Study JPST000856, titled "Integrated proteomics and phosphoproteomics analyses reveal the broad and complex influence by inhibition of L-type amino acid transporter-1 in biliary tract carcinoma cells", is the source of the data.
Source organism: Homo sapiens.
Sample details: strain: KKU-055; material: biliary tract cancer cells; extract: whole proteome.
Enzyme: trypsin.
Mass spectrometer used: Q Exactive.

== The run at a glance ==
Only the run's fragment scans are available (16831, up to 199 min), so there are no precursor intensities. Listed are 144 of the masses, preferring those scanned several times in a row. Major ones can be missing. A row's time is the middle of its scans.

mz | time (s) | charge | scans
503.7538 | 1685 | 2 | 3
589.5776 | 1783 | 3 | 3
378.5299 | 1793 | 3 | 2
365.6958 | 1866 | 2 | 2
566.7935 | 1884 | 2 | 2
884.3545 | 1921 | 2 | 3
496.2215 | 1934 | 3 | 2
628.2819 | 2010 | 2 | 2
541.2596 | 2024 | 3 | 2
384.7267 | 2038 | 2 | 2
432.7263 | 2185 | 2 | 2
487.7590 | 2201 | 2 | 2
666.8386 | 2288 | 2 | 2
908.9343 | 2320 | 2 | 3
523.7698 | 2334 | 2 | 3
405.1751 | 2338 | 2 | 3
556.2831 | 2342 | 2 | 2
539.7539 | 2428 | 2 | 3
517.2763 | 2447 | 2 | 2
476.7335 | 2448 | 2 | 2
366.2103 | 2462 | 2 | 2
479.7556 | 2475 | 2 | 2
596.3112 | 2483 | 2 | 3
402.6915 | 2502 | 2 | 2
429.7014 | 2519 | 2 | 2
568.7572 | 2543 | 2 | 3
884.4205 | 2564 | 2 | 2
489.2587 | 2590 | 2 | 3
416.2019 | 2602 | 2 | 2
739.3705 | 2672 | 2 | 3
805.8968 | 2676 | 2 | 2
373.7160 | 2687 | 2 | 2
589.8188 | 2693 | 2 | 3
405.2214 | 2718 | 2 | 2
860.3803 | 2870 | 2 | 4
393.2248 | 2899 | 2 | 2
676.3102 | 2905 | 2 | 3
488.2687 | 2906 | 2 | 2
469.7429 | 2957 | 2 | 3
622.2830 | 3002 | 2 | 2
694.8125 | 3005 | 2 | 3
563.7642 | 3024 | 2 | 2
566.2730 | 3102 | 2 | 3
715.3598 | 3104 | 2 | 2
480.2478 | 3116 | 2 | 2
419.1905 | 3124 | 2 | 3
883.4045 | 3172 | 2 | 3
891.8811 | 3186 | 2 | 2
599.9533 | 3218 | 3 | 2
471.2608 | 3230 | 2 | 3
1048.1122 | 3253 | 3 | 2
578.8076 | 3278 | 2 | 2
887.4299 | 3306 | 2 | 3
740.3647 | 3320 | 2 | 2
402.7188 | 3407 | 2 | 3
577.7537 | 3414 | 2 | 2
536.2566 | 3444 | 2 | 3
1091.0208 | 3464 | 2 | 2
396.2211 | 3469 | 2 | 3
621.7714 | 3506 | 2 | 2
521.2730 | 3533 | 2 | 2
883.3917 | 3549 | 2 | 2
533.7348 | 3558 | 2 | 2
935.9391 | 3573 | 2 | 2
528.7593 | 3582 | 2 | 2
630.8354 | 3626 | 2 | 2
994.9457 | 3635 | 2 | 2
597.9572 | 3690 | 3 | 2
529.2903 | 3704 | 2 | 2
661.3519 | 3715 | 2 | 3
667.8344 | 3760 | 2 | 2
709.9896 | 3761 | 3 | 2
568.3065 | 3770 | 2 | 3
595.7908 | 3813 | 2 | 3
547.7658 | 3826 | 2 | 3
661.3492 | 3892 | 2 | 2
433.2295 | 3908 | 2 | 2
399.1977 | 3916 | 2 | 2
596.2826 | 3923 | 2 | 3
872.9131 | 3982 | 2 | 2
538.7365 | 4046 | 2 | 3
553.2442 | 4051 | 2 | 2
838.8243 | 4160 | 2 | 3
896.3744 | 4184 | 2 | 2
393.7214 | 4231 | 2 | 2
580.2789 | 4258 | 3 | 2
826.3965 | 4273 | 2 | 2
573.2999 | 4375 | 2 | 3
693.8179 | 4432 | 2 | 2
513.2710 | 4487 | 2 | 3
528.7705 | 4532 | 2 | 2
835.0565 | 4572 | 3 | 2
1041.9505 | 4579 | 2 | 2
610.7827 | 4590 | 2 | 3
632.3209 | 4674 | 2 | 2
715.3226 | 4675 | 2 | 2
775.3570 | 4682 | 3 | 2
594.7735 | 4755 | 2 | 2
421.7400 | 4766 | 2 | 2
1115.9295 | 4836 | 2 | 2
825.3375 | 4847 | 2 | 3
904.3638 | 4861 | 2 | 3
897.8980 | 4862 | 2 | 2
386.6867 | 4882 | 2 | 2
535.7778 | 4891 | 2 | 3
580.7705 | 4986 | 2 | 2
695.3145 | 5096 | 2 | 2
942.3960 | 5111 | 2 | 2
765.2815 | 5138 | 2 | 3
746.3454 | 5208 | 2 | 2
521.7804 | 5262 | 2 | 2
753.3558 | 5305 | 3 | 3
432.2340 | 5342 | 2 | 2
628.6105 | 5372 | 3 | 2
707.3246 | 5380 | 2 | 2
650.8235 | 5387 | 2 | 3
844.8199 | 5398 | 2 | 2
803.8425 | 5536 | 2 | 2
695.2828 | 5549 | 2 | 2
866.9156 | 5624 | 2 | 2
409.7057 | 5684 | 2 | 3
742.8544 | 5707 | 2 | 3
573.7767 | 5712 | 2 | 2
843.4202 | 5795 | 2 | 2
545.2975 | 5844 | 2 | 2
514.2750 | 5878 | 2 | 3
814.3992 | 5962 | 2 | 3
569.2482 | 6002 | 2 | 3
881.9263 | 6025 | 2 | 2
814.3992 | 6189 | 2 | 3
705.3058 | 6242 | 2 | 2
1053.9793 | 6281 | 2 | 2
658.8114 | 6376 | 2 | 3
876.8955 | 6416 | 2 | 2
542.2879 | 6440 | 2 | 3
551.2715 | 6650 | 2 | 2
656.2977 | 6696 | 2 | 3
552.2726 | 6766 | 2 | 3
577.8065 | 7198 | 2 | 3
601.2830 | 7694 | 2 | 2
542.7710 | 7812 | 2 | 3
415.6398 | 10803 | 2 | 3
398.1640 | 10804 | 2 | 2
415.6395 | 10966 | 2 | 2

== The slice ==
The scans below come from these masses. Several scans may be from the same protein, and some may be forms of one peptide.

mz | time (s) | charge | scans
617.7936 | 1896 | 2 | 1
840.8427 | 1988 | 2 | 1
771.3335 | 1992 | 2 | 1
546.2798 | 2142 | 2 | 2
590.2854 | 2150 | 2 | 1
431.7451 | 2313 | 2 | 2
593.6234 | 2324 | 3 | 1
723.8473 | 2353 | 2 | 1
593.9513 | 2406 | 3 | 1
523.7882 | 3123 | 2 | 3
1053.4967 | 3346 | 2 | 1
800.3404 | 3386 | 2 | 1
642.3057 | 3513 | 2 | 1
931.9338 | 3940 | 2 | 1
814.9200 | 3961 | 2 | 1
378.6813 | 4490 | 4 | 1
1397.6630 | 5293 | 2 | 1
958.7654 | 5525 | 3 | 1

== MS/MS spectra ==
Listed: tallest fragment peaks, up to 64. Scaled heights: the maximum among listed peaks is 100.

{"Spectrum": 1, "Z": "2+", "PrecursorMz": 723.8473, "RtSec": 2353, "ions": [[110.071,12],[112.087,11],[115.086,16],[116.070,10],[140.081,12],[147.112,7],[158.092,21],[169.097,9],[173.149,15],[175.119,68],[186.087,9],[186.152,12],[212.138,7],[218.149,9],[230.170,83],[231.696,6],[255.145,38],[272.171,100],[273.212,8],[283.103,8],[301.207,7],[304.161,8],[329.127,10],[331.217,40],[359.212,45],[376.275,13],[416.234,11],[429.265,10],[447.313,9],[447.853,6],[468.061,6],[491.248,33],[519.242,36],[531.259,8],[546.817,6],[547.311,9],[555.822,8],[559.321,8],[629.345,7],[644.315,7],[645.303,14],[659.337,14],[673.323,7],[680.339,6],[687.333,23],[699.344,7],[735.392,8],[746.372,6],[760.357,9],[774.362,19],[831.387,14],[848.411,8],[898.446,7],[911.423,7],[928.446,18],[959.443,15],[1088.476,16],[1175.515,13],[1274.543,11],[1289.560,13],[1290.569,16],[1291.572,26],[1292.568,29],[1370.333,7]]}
Candidate: [TMT6plex]-EC[Carbamidomethyl]PASGQSEPR (confidence 0.99)
From: Trimethylguanosine synthase (TGS1, Q96RS0)
Peaks accounted for: y1 at 175.119 | y2 at 272.171 | y6 at 673.323 | y7 at 760.357 | y9 at 928.446 | y10 at 1088.476 | b1 at 359.212 | b2 at 519.242 | b4 at 687.333 | b5 at 774.362 | b6 at 831.387 | b7 at 959.443 | b9 at 1175.515 | y1-NH3 at 158.092 | y2-NH3 at 255.145 | y9-NH3 at 911.423 | a1 at 331.217 | a2 at 491.248 | a4 at 659.337 | a5 at 746.372 | PA internal at 169.097 | GQ internal at 186.087 | C[Carbamidomethyl]PA internal at 329.127 | R-NH3 immonium at 112.087 | tag ion at 230.170

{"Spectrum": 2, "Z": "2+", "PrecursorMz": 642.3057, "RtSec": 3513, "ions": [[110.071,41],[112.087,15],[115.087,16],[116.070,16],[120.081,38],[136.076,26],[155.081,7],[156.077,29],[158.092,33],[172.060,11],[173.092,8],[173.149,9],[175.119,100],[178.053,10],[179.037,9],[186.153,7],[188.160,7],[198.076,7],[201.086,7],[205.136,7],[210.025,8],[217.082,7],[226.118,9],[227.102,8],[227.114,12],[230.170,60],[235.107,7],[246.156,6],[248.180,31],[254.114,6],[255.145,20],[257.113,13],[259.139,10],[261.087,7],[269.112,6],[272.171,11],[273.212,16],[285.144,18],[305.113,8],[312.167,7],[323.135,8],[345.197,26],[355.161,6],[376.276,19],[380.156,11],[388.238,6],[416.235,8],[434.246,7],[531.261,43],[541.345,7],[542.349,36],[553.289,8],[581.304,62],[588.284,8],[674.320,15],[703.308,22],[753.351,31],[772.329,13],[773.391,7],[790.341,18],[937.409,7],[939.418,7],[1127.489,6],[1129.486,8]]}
Candidate: [TMT6plex]-DAN[Deamidated]GN[Deamidated]SFATR (confidence 0.99)
From: Small ribosomal subunit protein eS4, X isoform (RPS4X, P62701) (or a close relative)
Peaks accounted for: y1 at 175.119 | y5 at 581.304 | y7 at 753.351 | y9 at 939.418 | b1 at 345.197 | b2 at 416.235 | b3 at 531.261 | b4 at 588.284 | b5 at 703.308 | b6 at 790.341 | b7 at 937.409 | y1-NH3 at 158.092 | y2-NH3 at 259.139 | b6-H2O at 772.329 | a2 at 388.238 | AT-H2O internal at 155.081 | AT internal at 173.092 | SF internal at 235.107 | R-NH3 immonium at 112.087 | F immonium at 120.081 | tag ion at 230.170

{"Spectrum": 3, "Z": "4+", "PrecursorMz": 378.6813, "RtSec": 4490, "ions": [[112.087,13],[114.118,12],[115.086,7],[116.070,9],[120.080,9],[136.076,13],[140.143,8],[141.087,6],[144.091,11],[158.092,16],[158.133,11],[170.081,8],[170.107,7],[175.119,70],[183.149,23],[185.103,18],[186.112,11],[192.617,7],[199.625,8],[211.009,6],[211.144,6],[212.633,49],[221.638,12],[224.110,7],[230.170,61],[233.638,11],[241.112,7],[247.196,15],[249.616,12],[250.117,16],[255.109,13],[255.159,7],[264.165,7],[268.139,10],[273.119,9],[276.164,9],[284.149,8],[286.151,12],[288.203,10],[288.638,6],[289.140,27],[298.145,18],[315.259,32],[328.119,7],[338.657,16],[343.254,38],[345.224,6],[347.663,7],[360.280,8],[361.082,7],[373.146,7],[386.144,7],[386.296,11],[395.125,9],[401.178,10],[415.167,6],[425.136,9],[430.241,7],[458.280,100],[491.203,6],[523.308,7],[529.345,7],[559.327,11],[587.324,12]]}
Candidate: unknown

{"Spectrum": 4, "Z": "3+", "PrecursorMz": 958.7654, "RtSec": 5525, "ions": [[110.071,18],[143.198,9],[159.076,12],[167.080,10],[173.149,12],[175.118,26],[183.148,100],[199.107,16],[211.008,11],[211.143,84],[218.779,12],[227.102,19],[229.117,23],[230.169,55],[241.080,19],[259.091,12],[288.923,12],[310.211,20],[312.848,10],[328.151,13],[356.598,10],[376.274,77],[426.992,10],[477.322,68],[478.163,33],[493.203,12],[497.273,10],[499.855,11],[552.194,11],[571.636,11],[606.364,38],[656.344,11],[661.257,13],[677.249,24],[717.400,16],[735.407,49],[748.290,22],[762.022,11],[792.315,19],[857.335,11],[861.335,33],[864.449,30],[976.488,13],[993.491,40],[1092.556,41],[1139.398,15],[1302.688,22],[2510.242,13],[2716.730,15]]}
Candidate: [Acetyl]-AAPEEHDS[Phospho]PTEASQPIVEEEETK[TMT6plex] (confidence 0.90)
From: Probable ATP-dependent RNA helicase DDX47 (DDX47, Q9H0S4)
Peaks accounted for: y1 at 376.274 | y2 at 477.322 | y3 at 606.364 | y4 at 735.407 | y5 at 864.449 | y6 at 993.491 | y7 at 1092.556 | y9 at 1302.688 | b7 at 792.315 | y4-H2O at 717.400 | b2-H2O at 167.080 | b8-H3PO4 at 861.335 | b10-H2O at 1139.398 | AS internal at 159.076 | PI-CO internal at 183.148 | PT internal at 199.107 | PI internal at 211.143 | PE internal at 227.102 | VE internal at 229.117 | EE-H2O internal at 241.080 | EE internal at 259.091 | PIV internal at 310.211 | PTE internal at 328.151 | PEEH internal at 493.203 | H immonium at 110.071 | tag ion at 230.169

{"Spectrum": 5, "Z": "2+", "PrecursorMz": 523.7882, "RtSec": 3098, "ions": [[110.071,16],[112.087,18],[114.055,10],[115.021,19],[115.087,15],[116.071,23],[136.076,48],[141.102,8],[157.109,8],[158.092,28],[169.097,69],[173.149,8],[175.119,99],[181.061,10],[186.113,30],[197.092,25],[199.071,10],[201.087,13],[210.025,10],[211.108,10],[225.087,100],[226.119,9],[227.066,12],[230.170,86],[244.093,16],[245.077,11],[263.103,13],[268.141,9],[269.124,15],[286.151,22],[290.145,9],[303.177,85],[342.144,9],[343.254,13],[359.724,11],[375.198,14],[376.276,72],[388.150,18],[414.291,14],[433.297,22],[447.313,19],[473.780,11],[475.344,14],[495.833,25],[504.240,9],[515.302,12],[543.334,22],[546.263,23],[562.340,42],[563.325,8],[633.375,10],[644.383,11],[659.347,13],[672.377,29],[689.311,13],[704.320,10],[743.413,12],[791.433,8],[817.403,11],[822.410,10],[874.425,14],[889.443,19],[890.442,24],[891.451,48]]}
Candidate: [TMT6plex]-LAEQ[Deamidated]AER (confidence 0.99)
From: 14-3-3 protein gamma (YWHAG, P61981) (or a close relative)
Peaks accounted for: y1 at 175.119 | y3 at 375.198 | y4 at 504.240 | y6 at 704.320 | b1 at 343.254 | b2 at 414.291 | b3 at 543.334 | b4 at 672.377 | b5 at 743.413 | y1-H2O at 157.109 | y1-NH3 at 158.092 | y2-H2O at 286.151 | a4 at 644.383 | R-NH3 immonium at 112.087 | tag ion at 230.170

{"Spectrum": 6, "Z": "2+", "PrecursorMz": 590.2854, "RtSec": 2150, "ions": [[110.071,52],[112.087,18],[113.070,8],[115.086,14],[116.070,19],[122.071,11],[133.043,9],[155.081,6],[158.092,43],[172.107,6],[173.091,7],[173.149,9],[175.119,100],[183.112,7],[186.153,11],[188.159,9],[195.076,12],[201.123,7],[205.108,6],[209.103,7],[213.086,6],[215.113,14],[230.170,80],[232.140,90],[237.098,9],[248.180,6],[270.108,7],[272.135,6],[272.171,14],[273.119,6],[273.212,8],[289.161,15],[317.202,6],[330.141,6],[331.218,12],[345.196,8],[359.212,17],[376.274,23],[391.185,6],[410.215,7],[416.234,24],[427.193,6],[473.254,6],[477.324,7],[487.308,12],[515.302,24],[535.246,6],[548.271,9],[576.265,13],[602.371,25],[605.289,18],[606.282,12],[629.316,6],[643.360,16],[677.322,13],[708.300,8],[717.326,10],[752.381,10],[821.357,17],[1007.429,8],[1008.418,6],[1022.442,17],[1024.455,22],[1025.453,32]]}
Candidate: [TMT6plex]-EGVQC[Carbamidomethyl]SDR (confidence 0.98)
From: Disintegrin and metalloproteinase domain-containing protein 17 (ADAM17, P78536)
Peaks accounted for: y1 at 175.119 | y7 at 821.357 | b1 at 359.212 | b2 at 416.234 | b3 at 515.302 | b4 at 643.360 | y1-NH3 at 158.092 | y2-H2O at 272.135 | y2-NH3 at 273.119 | a1 at 331.218 | a3 at 487.308 | R-NH3 immonium at 112.087 | C(cam) immonium at 133.043 | tag ion at 230.170

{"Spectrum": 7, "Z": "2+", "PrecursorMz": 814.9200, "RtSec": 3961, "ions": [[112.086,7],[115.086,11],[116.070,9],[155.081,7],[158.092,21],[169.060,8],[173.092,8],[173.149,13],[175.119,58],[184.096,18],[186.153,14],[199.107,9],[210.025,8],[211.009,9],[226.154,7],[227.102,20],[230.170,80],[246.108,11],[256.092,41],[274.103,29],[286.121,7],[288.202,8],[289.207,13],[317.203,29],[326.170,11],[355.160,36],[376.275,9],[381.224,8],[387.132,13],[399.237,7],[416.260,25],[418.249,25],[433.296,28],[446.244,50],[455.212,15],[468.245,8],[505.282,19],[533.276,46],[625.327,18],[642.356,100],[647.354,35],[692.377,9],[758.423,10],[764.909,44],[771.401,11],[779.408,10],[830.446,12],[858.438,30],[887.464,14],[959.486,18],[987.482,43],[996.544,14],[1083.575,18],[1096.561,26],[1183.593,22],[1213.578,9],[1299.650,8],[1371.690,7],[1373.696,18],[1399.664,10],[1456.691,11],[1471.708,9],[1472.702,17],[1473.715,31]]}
Candidate: [TMT6plex]-SESPK[Succinyl]EPEQLR (confidence 0.90)
From: Heterogeneous nuclear ribonucleoprotein A1 (HNRNPA1, P09651) (or a close relative)
Peaks accounted for: y1 at 175.119 | y2 at 288.202 | y3 at 416.260 | y5 at 642.356 | y6 at 771.401 | y8 at 1096.561 | y9 at 1183.593 | b1 at 317.203 | b2 at 446.244 | b3 at 533.276 | b5 at 858.438 | b6 at 987.482 | b8 at 1213.578 | y1-NH3 at 158.092 | y3-NH3 at 399.237 | y5-NH3 at 625.327 | a1 at 289.207 | a2 at 418.249 | a3 at 505.282 | a5 at 830.446 | a6 at 959.486 | EP-CO internal at 199.107 | EP internal at 227.102 | PK[Succinyl] internal at 326.170 | PEQ internal at 355.160 | PK[Succinyl]E internal at 455.212 | PEQL internal at 468.245 | R-NH3 immonium at 112.086 | tag ion at 230.170

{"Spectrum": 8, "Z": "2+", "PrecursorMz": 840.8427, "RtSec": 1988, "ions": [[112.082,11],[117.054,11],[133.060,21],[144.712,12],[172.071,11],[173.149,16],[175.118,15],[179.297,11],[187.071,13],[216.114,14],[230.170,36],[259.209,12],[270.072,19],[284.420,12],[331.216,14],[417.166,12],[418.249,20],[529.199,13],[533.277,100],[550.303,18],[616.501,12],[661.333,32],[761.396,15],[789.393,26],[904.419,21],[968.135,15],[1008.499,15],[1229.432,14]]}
Candidate: [TMT6plex]-TSDQQDDDGGEGNN (confidence 0.99)
From: 14-3-3 protein gamma (YWHAG, P61981)
Peaks accounted for: y1 at 133.060 | b1 at 331.216 | b2 at 418.249 | b3 at 533.277 | b4 at 661.333 | b5 at 789.393 | b6 at 904.419 | y6-H2O at 529.199 | a5 at 761.396 | GN internal at 172.071 | GE internal at 187.071 | tag ion at 230.170

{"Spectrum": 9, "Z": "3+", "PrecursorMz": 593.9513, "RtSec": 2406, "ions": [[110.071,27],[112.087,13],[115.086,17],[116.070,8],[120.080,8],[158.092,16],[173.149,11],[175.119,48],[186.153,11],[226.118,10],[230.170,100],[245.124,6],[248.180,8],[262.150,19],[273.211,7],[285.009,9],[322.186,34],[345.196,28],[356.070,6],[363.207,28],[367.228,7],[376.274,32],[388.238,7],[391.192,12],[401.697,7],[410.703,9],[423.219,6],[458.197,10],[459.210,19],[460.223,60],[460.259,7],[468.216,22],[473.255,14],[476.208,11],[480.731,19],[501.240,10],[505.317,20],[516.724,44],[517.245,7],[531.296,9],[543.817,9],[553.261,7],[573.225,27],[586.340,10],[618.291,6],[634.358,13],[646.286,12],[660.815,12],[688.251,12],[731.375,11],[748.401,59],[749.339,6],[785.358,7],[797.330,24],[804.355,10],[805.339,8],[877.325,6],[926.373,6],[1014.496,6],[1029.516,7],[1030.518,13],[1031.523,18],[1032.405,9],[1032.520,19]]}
Candidate: [TMT6plex]-DN[Deamidated]GERDN[Deamidated]NEEK[TMT6plex] (confidence 0.99)
From: WW domain-binding protein 11 (WBP11, Q9Y2W2)
Peaks accounted for: y1 at 376.274 | y2 at 505.317 | y3 at 634.358 | y4 at 748.401 | y9++ at 660.815 | b1 at 345.196 | b2 at 460.223 | b3 at 517.245 | b4 at 646.286 | b5++ at 401.697 | b6++ at 459.210 | b7++ at 516.724 | y4-NH3 at 731.375 | y6-H2O++ at 480.731 | b5-NH3 at 785.358 | a4 at 618.291 | N[Deamidated]GER internal at 458.197 | R-NH3 immonium at 112.087 | tag ion at 230.170

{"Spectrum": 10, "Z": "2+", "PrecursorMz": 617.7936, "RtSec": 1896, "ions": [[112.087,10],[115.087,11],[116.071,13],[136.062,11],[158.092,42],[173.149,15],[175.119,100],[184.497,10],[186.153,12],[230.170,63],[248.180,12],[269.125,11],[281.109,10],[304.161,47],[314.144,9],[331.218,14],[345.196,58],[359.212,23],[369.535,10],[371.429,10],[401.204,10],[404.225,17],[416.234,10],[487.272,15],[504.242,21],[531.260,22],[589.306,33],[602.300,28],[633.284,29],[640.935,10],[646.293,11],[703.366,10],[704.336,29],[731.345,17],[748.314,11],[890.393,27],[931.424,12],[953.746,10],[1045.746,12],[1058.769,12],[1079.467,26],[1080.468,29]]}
Candidate: [TMT6plex]-EQN[Deamidated]EAEER (confidence 0.99)
From: Zinc finger protein 638 (ZNF638, Q14966)
Peaks accounted for: y1 at 175.119 | y2 at 304.161 | y4 at 504.242 | y5 at 633.284 | y6 at 748.314 | b1 at 359.212 | b2 at 487.272 | b3 at 602.300 | b4 at 731.345 | b6 at 931.424 | y1-NH3 at 158.092 | a1 at 331.218 | R-NH3 immonium at 112.087 | tag ion at 230.170

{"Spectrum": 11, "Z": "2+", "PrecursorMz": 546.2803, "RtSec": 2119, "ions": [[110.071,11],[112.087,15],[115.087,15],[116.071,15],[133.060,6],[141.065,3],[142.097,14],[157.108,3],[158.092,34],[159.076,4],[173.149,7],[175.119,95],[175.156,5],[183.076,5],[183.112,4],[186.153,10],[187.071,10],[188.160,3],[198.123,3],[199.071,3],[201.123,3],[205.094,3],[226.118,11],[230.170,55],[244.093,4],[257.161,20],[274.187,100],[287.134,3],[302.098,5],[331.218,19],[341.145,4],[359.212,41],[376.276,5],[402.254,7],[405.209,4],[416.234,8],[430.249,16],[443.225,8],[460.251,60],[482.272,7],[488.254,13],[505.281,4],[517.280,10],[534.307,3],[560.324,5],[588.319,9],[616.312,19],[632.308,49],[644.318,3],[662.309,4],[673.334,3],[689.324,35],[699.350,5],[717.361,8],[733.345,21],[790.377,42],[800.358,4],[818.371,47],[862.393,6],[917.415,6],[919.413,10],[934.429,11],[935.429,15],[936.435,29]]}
Candidate: [TMT6plex]-EASDGEVR (confidence 0.99)
From: DnaJ homolog subfamily C member 9 (DNAJC9, Q8WXX5)
Peaks accounted for: y1 at 175.119 | y2 at 274.187 | y4 at 460.251 | y6 at 662.309 | y7 at 733.345 | b1 at 359.212 | b2 at 430.249 | b3 at 517.280 | b4 at 632.308 | b5 at 689.324 | b6 at 818.371 | y1-H2O at 157.108 | y1-NH3 at 158.092 | y2-NH3 at 257.161 | y4-NH3 at 443.225 | b6-H2O at 800.358 | a1 at 331.218 | a2 at 402.254 | a6 at 790.377 | AS-H2O internal at 141.065 | AS internal at 159.076 | GE internal at 187.071 | DGE internal at 302.098 | R-NH3 immonium at 112.087 | tag ion at 230.170

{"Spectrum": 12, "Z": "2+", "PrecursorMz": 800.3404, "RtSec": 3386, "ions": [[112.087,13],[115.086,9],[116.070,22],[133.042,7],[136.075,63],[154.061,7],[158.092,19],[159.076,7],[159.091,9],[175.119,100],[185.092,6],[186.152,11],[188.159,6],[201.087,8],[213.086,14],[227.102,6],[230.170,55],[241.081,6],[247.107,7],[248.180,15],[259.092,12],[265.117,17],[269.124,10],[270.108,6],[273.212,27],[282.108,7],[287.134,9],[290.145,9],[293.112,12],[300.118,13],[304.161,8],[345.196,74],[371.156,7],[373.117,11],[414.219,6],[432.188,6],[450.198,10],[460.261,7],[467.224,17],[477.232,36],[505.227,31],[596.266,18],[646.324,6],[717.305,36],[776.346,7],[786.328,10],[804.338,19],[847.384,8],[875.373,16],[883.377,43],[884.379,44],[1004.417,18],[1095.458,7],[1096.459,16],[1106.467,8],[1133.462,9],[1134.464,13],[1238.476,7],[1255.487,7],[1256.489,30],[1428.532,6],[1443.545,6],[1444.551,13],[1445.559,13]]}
Candidate: [TMT6plex]-DC[Carbamidomethyl]PDSAEEYER (confidence 0.99)
From: Cytoplasmic FMR1-interacting protein 1 (CYFIP1, Q7L576)
Peaks accounted for: y1 at 175.119 | y2 at 304.161 | y3 at 467.224 | y4 at 596.266 | y7 at 883.377 | y9 at 1095.458 | y10 at 1255.487 | b1 at 345.196 | b2 at 505.227 | b4 at 717.305 | b5 at 804.338 | b6 at 875.373 | b7 at 1004.417 | b8 at 1133.462 | y1-NH3 at 158.092 | y2-NH3 at 287.134 | y3-NH3 at 450.198 | b5-H2O at 786.328 | a2 at 477.232 | a5 at 776.346 | a6 at 847.384 | SA internal at 159.076 | PD-CO internal at 185.092 | AE internal at 201.087 | PD internal at 213.086 | EE-H2O internal at 241.081 | EE internal at 259.092 | EY-CO internal at 265.117 | PDS-H2O internal at 282.108 | EY internal at 293.112 | PDS internal at 300.118 | PDSA internal at 371.156 | C[Carbamidomethyl]PD internal at 373.117 | R-NH3 immonium at 112.087 | C(cam) immonium at 133.042 | Y immonium at 136.075 | tag ion at 230.170 | y7 isotope at 884.379 | b8 isotope at 1134.464

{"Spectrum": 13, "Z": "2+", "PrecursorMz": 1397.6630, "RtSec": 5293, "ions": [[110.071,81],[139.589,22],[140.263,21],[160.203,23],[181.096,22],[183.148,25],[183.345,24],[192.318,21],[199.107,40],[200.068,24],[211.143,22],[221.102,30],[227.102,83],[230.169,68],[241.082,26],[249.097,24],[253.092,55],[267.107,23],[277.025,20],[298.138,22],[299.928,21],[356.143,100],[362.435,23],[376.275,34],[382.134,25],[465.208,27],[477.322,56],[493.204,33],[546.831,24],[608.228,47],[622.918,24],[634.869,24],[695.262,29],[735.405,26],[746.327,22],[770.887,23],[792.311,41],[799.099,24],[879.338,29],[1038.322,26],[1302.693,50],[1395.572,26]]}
Relative to scan 4, this peptide measures about 79.96 Da lighter. Shared peaks include that scan's b7, y1, y2, y4 and y9.
Candidate: [Acetyl]-AAPEEHDSPTEASQPIVEEEETK[TMT6plex] (confidence 0.90)
From: Probable ATP-dependent RNA helicase DDX47 (DDX47, Q9H0S4)
Peaks accounted for: y1 at 376.275 | y2 at 477.322 | y4 at 735.405 | y9 at 1302.693 | b7 at 792.311 | b8 at 879.338 | APE internal at 298.138 | PEE internal at 356.143 | EHD internal at 382.134 | PEEH internal at 493.204 | PEEHD internal at 608.228 | PEEHDS internal at 695.262 | H immonium at 110.071 | tag ion at 230.169

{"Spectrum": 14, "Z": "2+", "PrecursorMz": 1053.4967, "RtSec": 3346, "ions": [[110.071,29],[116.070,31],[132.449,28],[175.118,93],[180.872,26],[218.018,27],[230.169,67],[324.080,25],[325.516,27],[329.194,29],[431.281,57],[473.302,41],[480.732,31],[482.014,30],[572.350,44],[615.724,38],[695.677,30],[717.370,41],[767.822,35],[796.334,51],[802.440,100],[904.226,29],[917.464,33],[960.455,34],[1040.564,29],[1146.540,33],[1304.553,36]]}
Candidate: [TMT6plex]-SREDAGDNDDTEGAIGVR (confidence 0.90)
From: Probable ATP-dependent RNA helicase DDX47 (DDX47, Q9H0S4)
Peaks accounted for: y1 at 175.118 | y6 at 572.350 | y8 at 802.440 | y9 at 917.464 | y11 at 1146.540 | b2 at 473.302 | b4 at 717.370 | b7 at 960.455 | b10 at 1304.553 | b12++ at 767.822 | b13++ at 796.334 | tag ion at 230.169

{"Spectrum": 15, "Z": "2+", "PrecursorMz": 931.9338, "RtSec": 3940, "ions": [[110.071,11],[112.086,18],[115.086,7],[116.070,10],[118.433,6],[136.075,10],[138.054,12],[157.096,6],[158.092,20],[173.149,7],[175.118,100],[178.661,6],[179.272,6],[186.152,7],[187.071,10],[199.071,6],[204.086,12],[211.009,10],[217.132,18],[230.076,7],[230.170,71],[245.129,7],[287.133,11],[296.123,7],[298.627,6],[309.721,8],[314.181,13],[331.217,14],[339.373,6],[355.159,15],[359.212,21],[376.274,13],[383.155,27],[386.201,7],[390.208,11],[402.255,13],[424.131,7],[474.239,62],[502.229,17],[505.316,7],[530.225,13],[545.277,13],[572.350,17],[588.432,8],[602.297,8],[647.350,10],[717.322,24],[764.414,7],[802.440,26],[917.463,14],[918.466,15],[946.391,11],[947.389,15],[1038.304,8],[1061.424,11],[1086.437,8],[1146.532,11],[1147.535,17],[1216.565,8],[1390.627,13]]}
Against scan 14, this peptide measures about 243.13 Da lighter. Recurring here: scan 14's y1, y6, y8, y9 and y11. Shifted by that mass: scan 14's b4 to 474.239 (b2 here), b7 to 717.322 (b5 here), b10 to 1061.424 (b8 here).
Candidate: [TMT6plex]-EDAGDNDDTEGAIGVR (confidence 0.99)
From: Probable ATP-dependent RNA helicase DDX47 (DDX47, Q9H0S4)
Peaks accounted for: y1 at 175.118 | y6 at 572.350 | y8 at 802.440 | y9 at 917.463 | y11 at 1146.532 | b1 at 359.212 | b2 at 474.239 | b3 at 545.277 | b4 at 602.297 | b5 at 717.322 | b7 at 946.391 | b8 at 1061.424 | y1-NH3 at 158.092 | y3-NH3 at 314.181 | a1 at 331.217 | GV internal at 157.096 | DA internal at 187.071 | DN internal at 230.076 | R-NH3 immonium at 112.086 | tag ion at 230.170 | y9 isotope at 918.466

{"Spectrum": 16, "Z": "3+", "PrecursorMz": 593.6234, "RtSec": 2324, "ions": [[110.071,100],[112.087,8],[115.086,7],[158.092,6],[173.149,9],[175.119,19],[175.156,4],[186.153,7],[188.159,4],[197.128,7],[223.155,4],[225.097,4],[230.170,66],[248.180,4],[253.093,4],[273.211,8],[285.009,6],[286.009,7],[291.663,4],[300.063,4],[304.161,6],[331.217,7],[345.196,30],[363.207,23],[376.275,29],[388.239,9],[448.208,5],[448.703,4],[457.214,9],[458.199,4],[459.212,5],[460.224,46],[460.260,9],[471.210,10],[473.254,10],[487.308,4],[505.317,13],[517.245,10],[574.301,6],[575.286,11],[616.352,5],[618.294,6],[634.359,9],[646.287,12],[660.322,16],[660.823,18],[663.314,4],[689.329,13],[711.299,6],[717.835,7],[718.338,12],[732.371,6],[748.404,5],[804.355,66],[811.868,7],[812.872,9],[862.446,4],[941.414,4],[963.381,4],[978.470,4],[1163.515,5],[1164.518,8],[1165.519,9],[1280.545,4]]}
Against scan 9, this peptide measures about 0.98 Da lighter. Shared peaks include scan 9's b2, b3, b4, b6++, y1, y2, y3 and y4. Shifted by that mass, divided by the ion's charge: that scan's y9++ to 660.322.
Candidate: [TMT6plex]-DN[Deamidated]GERDNNEEK[TMT6plex] (confidence 0.99)
From: WW domain-binding protein 11 (WBP11, Q9Y2W2)
Peaks accounted for: y1 at 376.275 | y2 at 505.317 | y3 at 634.359 | y4 at 748.404 | y5 at 862.446 | y9++ at 660.322 | y10++ at 717.835 | b1 at 345.196 | b2 at 460.224 | b3 at 517.245 | b4 at 646.287 | b6++ at 459.212 | y2-H2O at 487.308 | y3-H2O at 616.352 | a4 at 618.294 | N[Deamidated]GER internal at 458.199 | R-NH3 immonium at 112.087 | tag ion at 230.170 | y9++ isotope at 660.823 | y10++ isotope at 718.338

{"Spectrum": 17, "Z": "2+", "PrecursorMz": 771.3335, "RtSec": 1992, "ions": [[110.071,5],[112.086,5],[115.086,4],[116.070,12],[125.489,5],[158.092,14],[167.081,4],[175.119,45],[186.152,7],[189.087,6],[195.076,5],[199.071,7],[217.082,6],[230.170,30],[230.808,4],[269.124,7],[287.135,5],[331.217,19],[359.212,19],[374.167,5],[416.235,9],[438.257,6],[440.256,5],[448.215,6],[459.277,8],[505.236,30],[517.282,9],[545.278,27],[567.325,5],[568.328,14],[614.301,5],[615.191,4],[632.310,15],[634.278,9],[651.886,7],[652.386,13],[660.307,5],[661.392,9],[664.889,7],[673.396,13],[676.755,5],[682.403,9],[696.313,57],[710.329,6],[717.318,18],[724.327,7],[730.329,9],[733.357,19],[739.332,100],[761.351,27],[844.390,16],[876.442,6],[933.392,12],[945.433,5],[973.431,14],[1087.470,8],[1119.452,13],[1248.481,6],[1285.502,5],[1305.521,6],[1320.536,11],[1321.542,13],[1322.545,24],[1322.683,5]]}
Candidate: [TMT6plex]-EGESEM[Oxidation]EGGSER (confidence 0.99)
From: Transcription elongation factor A protein-like 4 (TCEAL4, Q96EI5)
Peaks accounted for: y1 at 175.119 | y4 at 448.215 | y5 at 505.236 | y6 at 634.278 | b1 at 359.212 | b2 at 416.235 | b3 at 545.278 | b4 at 632.310 | b5 at 761.351 | y1-NH3 at 158.092 | y2-NH3 at 287.135 | y3-NH3 at 374.167 | y7-CH4SO at 717.318 | y9-CH4SO at 933.392 | y11-CH4SO at 1119.452 | b4-H2O at 614.301 | b6-CH4SO at 844.390 | b7-CH4SO at 973.431 | b9-CH4SO at 1087.470 | a1 at 331.217 | a3 at 517.282 | a5 at 733.357 | precursor-CH4SO++ at 739.332 | R-NH3 immonium at 112.086 | tag ion at 230.170

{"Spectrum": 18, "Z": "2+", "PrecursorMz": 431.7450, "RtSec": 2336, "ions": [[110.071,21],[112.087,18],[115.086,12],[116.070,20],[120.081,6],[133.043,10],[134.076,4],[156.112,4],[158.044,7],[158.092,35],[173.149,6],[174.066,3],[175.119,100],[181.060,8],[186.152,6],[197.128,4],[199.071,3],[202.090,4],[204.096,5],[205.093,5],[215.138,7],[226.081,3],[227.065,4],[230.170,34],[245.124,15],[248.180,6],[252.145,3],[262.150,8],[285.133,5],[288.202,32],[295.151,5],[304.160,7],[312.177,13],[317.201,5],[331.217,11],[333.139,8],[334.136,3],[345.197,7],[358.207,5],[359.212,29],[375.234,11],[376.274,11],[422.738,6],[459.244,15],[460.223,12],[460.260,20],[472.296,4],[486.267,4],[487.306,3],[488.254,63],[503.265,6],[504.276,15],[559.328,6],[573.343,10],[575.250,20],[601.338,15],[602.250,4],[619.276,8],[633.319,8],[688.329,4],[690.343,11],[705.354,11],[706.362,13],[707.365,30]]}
Candidate: none found

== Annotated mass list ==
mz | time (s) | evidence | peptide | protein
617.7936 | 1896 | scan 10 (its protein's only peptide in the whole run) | [TMT6plex]-EQN[Deamidated]EAEER | ZNF638 (rests on one peptide)
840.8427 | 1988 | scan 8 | [TMT6plex]-TSDQQDDDGGEGNN | YWHAG
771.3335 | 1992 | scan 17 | [TMT6plex]-EGESEM[Oxidation]EGGSER | TCEAL4
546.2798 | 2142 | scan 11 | [TMT6plex]-EASDGEVR | DNAJC9
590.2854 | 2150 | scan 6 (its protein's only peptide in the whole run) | [TMT6plex]-EGVQC[Carbamidomethyl]SDR | ADAM17 (rests on one peptide)
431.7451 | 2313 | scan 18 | unknown | -
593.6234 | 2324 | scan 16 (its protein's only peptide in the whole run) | [TMT6plex]-DN[Deamidated]GERDNNEEK[TMT6plex] | WBP11 (rests on one peptide)
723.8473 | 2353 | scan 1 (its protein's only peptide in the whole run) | [TMT6plex]-EC[Carbamidomethyl]PASGQSEPR | TGS1 (rests on one peptide)
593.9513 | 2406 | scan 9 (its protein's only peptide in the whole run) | [TMT6plex]-DN[Deamidated]GERDN[Deamidated]NEEK[TMT6plex] | WBP11 (rests on one peptide)
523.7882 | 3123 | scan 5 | [TMT6plex]-LAEQ[Deamidated]AER | YWHAG (or a close relative)
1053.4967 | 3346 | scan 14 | [TMT6plex]-SREDAGDNDDTEGAIGVR | DDX47
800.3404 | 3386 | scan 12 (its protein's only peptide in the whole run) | [TMT6plex]-DC[Carbamidomethyl]PDSAEEYER | CYFIP1 (rests on one peptide)
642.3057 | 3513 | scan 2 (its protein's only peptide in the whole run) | [TMT6plex]-DAN[Deamidated]GN[Deamidated]SFATR | RPS4X (or a close relative) (rests on one peptide)
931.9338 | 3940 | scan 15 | [TMT6plex]-EDAGDNDDTEGAIGVR | DDX47
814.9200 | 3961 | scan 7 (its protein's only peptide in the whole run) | [TMT6plex]-SESPK[Succinyl]EPEQLR | HNRNPA1 (or a close relative) (rests on one peptide)
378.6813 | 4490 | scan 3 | unknown | -
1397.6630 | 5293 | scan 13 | [Acetyl]-AAPEEHDSPTEASQPIVEEEETK[TMT6plex] | DDX47
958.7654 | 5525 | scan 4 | [Acetyl]-AAPEEHDS[Phospho]PTEASQPIVEEEETK[TMT6plex] | DDX47

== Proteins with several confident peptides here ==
- Scans 4, 13, 14 and 15: 3 peptides of Probable ATP-dependent RNA helicase DDX47 (DDX47, Q9H0S4). These scans cover residues 2-24 and 424-441 of its 455 residues.
- Scans 5 and 8: 2 peptides of 14-3-3 protein gamma (YWHAG, P61981). These scans cover residues 13-19 and 234-247 of its 247 residues. 1 of the peptides could also come from a close relative.